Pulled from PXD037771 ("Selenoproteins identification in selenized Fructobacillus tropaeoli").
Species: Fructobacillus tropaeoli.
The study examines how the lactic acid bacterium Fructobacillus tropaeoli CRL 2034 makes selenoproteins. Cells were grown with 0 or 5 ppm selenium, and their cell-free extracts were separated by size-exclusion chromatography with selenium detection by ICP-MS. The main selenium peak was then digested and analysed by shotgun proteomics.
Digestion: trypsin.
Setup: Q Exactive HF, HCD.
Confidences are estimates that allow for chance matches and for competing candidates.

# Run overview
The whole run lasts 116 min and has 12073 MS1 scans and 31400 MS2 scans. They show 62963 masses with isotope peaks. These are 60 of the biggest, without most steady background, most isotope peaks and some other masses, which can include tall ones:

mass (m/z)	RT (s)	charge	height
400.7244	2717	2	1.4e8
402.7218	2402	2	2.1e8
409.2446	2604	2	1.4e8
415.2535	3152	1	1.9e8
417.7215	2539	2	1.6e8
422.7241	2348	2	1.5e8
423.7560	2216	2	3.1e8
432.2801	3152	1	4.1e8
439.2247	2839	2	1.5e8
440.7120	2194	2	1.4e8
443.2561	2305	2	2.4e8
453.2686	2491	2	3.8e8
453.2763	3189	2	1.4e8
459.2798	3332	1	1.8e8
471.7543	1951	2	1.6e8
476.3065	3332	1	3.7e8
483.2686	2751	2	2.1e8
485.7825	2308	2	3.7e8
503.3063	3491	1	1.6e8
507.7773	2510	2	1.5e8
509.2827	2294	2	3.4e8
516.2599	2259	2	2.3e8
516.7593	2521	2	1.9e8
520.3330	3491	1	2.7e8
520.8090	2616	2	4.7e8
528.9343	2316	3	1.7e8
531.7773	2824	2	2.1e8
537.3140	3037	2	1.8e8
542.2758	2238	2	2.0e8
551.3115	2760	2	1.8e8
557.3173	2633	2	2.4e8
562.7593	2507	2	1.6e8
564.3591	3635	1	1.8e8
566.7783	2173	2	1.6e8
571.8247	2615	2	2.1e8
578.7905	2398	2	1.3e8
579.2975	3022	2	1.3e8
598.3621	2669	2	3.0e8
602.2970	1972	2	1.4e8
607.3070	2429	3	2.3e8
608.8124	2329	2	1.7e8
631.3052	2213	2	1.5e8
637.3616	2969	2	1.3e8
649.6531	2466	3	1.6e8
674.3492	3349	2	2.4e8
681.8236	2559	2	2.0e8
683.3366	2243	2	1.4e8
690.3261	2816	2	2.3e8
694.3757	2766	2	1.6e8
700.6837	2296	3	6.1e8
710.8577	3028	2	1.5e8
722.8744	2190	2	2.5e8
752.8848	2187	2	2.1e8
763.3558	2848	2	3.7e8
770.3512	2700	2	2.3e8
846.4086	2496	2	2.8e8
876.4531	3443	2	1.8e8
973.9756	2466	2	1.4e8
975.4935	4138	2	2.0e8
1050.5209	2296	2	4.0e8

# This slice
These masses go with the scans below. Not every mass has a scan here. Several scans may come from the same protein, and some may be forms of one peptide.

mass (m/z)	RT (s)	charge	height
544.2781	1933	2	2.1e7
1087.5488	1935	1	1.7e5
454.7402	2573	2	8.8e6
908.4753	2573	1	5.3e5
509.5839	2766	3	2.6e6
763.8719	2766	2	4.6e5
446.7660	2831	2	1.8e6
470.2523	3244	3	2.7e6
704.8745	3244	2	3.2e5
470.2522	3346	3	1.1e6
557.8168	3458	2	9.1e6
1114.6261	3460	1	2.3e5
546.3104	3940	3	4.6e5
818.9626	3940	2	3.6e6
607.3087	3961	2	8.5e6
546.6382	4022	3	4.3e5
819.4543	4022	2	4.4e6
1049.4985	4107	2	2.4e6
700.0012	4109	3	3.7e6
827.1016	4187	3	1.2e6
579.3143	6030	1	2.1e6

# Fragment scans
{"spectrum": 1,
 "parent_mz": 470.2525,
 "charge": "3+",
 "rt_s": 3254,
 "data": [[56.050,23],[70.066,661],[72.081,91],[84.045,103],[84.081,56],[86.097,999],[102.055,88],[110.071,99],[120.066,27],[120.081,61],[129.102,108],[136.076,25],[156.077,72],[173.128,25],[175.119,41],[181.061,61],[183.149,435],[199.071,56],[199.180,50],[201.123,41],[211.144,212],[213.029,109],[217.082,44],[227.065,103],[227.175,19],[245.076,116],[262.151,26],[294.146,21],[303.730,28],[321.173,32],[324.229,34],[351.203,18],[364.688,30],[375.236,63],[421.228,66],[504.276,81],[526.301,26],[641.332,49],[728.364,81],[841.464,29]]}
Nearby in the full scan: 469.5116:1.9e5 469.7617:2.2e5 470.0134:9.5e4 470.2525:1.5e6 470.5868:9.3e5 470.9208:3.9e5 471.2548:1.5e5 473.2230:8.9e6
Putative peptide: EDLPILSHEISR [firm]
Source protein: Threonine--tRNA ligase (thrS, A0A3F3GWV5)
Matched peaks: Imm-P 70.066; Imm-E-H2O 84.045; Imm-L/I 86.097; a1 102.055; Imm-H 110.071; internal LS-CO 173.128; y1 175.119; internal LP-CO 183.149; internal IL-CO 199.180; internal LS 201.123; internal LP 211.144; a2 217.082; b2-H2O 227.065; internal IL 227.175; b2 245.076; y2 262.151; y5++ 321.173; internal LPI 324.229; y9+++ 351.203; y6++ 364.688; y3 375.236; y7++ 421.228; y4 504.276; y9++ 526.301; y5 641.332; y6 728.364; y7 841.464

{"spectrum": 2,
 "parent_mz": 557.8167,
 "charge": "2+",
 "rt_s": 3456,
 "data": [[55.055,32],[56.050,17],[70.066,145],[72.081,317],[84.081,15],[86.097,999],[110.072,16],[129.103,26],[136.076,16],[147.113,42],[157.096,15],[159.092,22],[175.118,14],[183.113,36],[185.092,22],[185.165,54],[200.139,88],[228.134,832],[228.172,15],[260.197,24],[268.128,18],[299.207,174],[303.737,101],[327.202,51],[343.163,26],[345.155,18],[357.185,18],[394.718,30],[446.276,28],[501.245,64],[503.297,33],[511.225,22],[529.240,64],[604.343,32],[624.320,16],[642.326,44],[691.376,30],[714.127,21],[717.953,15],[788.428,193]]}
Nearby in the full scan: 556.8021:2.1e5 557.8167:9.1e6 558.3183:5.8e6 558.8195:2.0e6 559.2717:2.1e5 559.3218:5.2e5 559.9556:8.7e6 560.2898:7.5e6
Putative peptide: GGLVPSTGWIK [firm]
Source protein: Threonine--tRNA ligase (thrS, A0A3F3GWV5)
Matched peaks: Imm-P 70.066; Imm-V 72.081; Imm-K-NH3 84.081; Imm-L/I 86.097; y1-H2O 129.103; y1 147.113; internal PS-CO 157.096; Imm-W 159.092; internal PS 185.092; a3 200.139; b3 228.134; y2 260.197; a4 299.207; b4 327.202; internal PSTG 343.163; internal TGW 345.155; y7++ 394.718; y3 446.276; y4 503.297; internal PSTGW 529.240; y5 604.343; internal PSTGWI 642.326; y6 691.376; y7 788.428

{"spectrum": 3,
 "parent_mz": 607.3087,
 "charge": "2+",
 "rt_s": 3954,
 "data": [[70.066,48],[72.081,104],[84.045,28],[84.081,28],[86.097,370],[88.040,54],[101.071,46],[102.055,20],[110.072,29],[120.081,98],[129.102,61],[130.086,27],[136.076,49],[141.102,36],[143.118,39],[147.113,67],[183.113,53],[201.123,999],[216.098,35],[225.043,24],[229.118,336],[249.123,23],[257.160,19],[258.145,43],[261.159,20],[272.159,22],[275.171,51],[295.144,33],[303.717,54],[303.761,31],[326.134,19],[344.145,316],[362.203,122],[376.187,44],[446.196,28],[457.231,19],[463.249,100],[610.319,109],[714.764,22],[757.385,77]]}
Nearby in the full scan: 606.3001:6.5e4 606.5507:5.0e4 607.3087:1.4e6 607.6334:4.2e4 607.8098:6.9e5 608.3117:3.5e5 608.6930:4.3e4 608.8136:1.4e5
Putative peptide: DLDLFFTSQK [firm]
Source protein: Threonine--tRNA ligase (thrS, A0A3F3GWV5)
Matched peaks: Imm-Q-NH3 84.045; Imm-K-NH3 84.081; Imm-L/I 86.097; a1 88.040; Imm-Q 101.071; Imm-F 120.081; y1-H2O 129.102; y1-NH3 130.086; y1 147.113; a2 201.123; internal SQ 216.098; b2 229.118; internal FT 249.123; y2-H2O 257.160; y2-NH3 258.145; internal LF 261.159; y2 275.171; internal FF 295.144; b3-H2O 326.134; b3 344.145; y3 362.203; internal DLF 376.187; b4 457.231; y4 463.249; y5 610.319; y6 757.385

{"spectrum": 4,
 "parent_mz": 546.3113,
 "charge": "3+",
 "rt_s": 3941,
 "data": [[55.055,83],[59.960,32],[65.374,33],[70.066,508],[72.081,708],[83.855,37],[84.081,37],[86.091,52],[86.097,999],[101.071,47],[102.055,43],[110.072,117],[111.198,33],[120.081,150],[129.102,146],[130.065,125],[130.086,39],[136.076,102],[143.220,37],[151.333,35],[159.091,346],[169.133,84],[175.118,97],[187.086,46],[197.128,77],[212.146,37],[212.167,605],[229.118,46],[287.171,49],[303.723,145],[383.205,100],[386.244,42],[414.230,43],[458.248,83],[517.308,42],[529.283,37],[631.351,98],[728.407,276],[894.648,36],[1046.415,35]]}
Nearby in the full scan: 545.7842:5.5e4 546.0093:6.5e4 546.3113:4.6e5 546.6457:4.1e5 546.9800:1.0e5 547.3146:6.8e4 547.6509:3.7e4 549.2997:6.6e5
Putative peptide: VGSGLPVWLPNGATIR [good]
Source protein: Threonine--tRNA ligase (thrS, A0A3F3GWV5)
Matched peaks: Imm-P 70.066; Imm-V 72.081; Imm-L/I 86.097; a2 129.102; Imm-W 159.091; internal PV-CO 169.133; y1 175.118; internal PV 197.128; internal PVW 383.205; b5 414.230; y5 517.308; y6 631.351; y7 728.407

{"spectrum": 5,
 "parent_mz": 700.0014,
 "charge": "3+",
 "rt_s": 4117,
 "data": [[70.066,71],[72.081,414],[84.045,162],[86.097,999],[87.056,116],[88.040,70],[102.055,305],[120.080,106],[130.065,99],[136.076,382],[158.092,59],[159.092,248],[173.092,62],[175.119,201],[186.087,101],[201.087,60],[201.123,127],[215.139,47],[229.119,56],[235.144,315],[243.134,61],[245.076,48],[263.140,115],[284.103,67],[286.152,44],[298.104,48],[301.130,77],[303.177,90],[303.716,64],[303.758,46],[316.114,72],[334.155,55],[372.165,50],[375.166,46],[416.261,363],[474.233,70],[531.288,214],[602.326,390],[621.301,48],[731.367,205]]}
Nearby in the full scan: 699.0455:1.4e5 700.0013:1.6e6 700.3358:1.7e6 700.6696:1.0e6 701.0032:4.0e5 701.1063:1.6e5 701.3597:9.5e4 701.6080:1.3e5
Putative peptide: VYGTAFWNAEDLEADLQR [good]
Source protein: Threonine--tRNA ligase (thrS, A0A3F3GWV5)
Matched peaks: Imm-V 72.081; Imm-E-H2O 84.045; Imm-L/I 86.097; Imm-N 87.056; Imm-D 88.040; Imm-E 102.055; Imm-F 120.080; Imm-Y 136.076; y1-NH3 158.092; Imm-W 159.092; internal TA 173.092; y1 175.119; internal NA 186.087; internal AE 201.087; internal DL-CO 201.123; internal LE-CO 215.139; internal DL 229.119; a2 235.144; internal LE 243.134; internal ED 245.076; b2 263.140; y2-NH3 286.152; internal AED-H2O 298.104; internal WN 301.130; y2 303.177; internal AED 316.114; internal FW 334.155; internal WNA 372.165; y3 416.261; b5-H2O 474.233; y4 531.288; y5 602.326; b6-H2O 621.301; y6 731.367

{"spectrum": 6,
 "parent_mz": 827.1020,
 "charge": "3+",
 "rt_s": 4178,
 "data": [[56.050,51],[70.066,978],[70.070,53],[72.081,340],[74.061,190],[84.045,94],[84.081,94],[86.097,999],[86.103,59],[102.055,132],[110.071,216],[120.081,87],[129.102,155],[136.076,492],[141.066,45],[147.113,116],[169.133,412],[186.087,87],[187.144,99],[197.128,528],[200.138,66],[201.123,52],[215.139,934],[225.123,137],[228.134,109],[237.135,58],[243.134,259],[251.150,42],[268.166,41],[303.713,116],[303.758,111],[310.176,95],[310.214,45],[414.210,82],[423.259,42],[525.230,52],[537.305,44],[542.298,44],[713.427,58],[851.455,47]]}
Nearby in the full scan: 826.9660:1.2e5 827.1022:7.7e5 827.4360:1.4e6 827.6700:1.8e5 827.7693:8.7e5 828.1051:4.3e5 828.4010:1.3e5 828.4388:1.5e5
Putative peptide: ELANDYLHVYTPVLSNLNLYK [good]
Source protein: Threonine--tRNA ligase (thrS, A0A3F3GWV5)
Matched peaks: Imm-P 70.066; Imm-V 72.081; y1++ 74.061; Imm-E-H2O 84.045; Imm-K-NH3 84.081; Imm-L/I 86.097; a1 102.055; Imm-H 110.071; y1-H2O 129.102; Imm-Y 136.076; y1 147.113; internal PV-CO 169.133; internal AN 186.087; internal PV 197.128; internal NL-CO 200.138; internal LS 201.123; a2 215.139; b2-H2O 225.123; internal NL 228.134; internal HV 237.135; b2 243.134; internal LH 251.150; y2 310.176; internal PVL 310.214; y3 423.259; b5-H2O 525.230; y4 537.305; y7 851.455

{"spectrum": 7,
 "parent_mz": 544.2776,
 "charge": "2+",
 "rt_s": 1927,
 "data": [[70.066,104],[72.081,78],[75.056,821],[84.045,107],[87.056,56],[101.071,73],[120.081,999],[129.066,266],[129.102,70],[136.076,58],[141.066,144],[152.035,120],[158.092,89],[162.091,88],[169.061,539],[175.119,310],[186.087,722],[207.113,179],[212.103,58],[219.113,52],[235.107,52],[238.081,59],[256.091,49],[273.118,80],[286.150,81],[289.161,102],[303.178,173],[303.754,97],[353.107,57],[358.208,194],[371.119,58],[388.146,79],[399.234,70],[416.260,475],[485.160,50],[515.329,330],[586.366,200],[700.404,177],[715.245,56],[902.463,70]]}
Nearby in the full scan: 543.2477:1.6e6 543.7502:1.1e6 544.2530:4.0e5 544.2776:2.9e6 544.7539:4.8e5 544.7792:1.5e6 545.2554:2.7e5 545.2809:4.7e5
Putative peptide: GQSDNAVLQR [firm]
Source protein: Threonine--tRNA ligase (thrS, A0A3F3GWV5)
Matched peaks: Imm-V 72.081; Imm-Q-NH3 84.045; Imm-N 87.056; Imm-Q 101.071; a2 158.092; b2-NH3 169.061; y1 175.119; b2 186.087; b3-NH3 256.091; b3 273.118; y2-NH3 286.150; y2 303.178; b4-NH3 371.119; b4 388.146; y3-NH3 399.234; y3 416.260; b5-NH3 485.160; y4 515.329; y5 586.366; y6 700.404; y8 902.463

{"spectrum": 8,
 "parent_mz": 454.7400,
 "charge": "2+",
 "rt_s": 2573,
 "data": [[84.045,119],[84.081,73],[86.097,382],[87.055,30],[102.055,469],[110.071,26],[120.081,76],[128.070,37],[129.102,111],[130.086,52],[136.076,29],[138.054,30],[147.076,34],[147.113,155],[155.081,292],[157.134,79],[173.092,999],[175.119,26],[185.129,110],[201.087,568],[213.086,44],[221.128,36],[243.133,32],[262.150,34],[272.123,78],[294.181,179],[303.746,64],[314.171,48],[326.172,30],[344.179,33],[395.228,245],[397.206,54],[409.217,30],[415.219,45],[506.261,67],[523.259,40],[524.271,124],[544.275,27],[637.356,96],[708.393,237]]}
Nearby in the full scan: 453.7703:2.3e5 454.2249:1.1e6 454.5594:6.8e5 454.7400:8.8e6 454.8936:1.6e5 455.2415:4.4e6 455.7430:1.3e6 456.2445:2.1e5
Putative peptide: AEALETFK [firm]
Source protein: Threonine--tRNA ligase (thrS, A0A3F3GWV5)
Matched peaks: Imm-E-H2O 84.045; Imm-K-NH3 84.081; Imm-L/I 86.097; Imm-E 102.055; Imm-F 120.081; y1-H2O 129.102; y1-NH3 130.086; y1 147.113; internal AL-CO 157.134; a2 173.092; internal AL 185.129; b2 201.087; internal LE 243.133; b3 272.123; y2 294.181; internal EAL 314.171; internal LET-H2O 326.172; internal LET 344.179; y3 395.228; internal ALET 415.219; y4-H2O 506.261; y4 524.271; y5 637.356; y6 708.393

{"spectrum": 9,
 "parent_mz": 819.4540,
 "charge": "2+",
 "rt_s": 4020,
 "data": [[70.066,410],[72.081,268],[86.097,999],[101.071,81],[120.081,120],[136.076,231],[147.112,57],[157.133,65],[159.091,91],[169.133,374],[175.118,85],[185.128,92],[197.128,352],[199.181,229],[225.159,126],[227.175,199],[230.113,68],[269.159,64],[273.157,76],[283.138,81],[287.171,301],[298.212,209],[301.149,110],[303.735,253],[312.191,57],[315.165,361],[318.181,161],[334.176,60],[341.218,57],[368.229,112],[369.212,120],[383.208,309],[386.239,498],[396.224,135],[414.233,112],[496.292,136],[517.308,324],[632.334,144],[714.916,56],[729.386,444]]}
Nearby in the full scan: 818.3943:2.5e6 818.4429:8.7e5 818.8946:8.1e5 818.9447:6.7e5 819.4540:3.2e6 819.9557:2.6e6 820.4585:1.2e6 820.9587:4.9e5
Compared with scan 4, the neutral mass is about 0.98 Da heavier. The peaks in common include scan 4's b5, y1 and y5. Moved by the same mass: that scan's y6 to 632.334, y7 to 729.386.
Putative peptide: VGSGLPVWLPN[Deamidated]GATIR [good]
Source protein: Threonine--tRNA ligase (thrS, A0A3F3GWV5)
Matched peaks: Imm-P 70.066; Imm-V 72.081; Imm-L/I 86.097; Imm-W 159.091; y1 175.118; internal GAT 230.113; a4 273.157; b4-H2O 283.138; b4 301.149; internal GSGL 315.165; internal PVW 383.208; a5 386.239; b5-H2O 396.224; b5 414.233; internal LPVW 496.292; y5 517.308; y6 632.334; y7 729.386

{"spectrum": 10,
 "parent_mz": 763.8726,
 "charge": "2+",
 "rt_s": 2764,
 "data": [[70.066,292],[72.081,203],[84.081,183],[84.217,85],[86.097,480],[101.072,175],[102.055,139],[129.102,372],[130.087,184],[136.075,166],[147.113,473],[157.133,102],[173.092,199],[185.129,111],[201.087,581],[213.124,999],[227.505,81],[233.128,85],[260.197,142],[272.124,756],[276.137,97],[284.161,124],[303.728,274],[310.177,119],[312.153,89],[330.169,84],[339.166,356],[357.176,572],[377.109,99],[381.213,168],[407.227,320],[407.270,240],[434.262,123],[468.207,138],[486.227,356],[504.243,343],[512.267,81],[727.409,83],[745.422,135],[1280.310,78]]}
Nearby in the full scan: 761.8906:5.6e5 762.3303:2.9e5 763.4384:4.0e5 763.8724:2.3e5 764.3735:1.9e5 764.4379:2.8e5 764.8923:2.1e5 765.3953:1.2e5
Relative to scan 8, this peptide measures about 618.27 Da heavier. The peaks in common include that scan's b2, b3 and y1.
Putative peptide: AEALETFKDDPYK [good]
Source protein: Threonine--tRNA ligase (thrS, A0A3F3GWV5)
Matched peaks: Imm-P 70.066; Imm-K-NH3 84.081; Imm-L/I 86.097; Imm-E 102.055; y1-H2O 129.102; y1-NH3 130.087; Imm-Y 136.075; y1 147.113; internal AL-CO 157.133; a2 173.092; internal AL 185.129; b2 201.087; b3 272.124; y2 310.177; y3 407.227; y4-H2O 504.243

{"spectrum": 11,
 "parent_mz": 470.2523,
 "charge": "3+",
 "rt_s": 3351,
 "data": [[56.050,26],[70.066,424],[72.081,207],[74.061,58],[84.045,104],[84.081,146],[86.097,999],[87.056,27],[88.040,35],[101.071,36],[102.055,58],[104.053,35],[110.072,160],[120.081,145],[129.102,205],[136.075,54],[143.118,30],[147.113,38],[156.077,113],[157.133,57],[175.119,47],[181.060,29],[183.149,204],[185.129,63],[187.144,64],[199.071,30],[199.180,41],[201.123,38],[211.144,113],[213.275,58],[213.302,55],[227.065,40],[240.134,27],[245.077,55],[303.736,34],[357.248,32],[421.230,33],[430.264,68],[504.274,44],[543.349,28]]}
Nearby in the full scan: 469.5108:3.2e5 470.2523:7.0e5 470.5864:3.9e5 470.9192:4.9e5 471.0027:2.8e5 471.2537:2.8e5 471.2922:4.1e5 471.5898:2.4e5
Same precursor as scan 1, but 2 min later. Recurring here: that scan's b2, y1, y4 and y7++.
Putative peptide: EDLPILSHEISR [good]
Source protein: Threonine--tRNA ligase (thrS, A0A3F3GWV5)
Matched peaks: Imm-P 70.066; Imm-E-H2O 84.045; Imm-L/I 86.097; Imm-D 88.040; a1 102.055; Imm-H 110.072; y1 175.119; internal LP-CO 183.149; internal LS 201.123; internal LP 211.144; b2-H2O 227.065; b2 245.077; y7++ 421.230; y4 504.274

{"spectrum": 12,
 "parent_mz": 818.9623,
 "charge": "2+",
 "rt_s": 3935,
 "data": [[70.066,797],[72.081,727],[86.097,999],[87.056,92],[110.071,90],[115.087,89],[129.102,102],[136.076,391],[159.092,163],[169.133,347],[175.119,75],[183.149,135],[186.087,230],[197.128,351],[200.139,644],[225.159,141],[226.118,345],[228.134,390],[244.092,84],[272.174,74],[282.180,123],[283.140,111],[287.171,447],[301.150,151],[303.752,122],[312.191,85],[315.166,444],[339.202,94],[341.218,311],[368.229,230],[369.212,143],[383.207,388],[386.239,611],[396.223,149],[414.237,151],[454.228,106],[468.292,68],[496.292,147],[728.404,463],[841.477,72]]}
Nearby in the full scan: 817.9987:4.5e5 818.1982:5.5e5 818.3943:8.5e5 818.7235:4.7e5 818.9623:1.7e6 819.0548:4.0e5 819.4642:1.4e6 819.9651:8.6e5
Same neutral mass as scan 4, at another charge and at about the same time. The peaks in common include scan 4's b5, y1 and y7.
Putative peptide: VGSGLPVWLPNGATIR [good]
Source protein: Threonine--tRNA ligase (thrS, A0A3F3GWV5)
Matched peaks: Imm-P 70.066; Imm-V 72.081; Imm-L/I 86.097; Imm-N 87.056; a2 129.102; Imm-W 159.092; internal PV-CO 169.133; y1 175.119; internal PV 197.128; b3-H2O 226.118; b4-H2O 283.140; b4 301.150; internal GSGL 315.166; internal PVW 383.207; a5 386.239; b5-H2O 396.223; b5 414.237; internal LPVW 496.292; y7 728.404

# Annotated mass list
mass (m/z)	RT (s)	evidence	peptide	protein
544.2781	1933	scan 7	GQSDNAVLQR	thrS
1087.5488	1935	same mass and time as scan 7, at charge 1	GQSDNAVLQR	thrS
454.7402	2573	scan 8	AEALETFK	thrS
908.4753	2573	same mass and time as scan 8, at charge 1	AEALETFK	thrS
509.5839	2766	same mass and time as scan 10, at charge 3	AEALETFKDDPYK	thrS
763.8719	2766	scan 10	AEALETFKDDPYK	thrS
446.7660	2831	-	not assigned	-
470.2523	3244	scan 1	EDLPILSHEISR	thrS
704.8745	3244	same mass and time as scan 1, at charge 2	EDLPILSHEISR	thrS
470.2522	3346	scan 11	EDLPILSHEISR	thrS
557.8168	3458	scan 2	GGLVPSTGWIK	thrS
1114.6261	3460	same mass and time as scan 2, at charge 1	GGLVPSTGWIK	thrS
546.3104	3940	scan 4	VGSGLPVWLPNGATIR	thrS
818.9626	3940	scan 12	VGSGLPVWLPNGATIR	thrS
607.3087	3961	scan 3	DLDLFFTSQK	thrS
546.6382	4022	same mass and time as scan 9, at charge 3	VGSGLPVWLPN[Deamidated]GATIR	thrS
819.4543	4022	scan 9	VGSGLPVWLPN[Deamidated]GATIR	thrS
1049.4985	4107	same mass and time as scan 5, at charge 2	VYGTAFWNAEDLEADLQR	thrS
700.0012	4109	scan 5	VYGTAFWNAEDLEADLQR	thrS
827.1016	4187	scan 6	ELANDYLHVYTPVLSNLNLYK	thrS
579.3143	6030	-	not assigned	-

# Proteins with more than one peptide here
- Scans 1, 2, 3, 4, 5, 6, 7, 8, 9, 10, 11 and 12: 9 peptides of Threonine--tRNA ligase (thrS, A0A3F3GWV5). These scans cover residues 136-160, 187-197, 211-238, 253-278 and 289-309 of its 652 residues.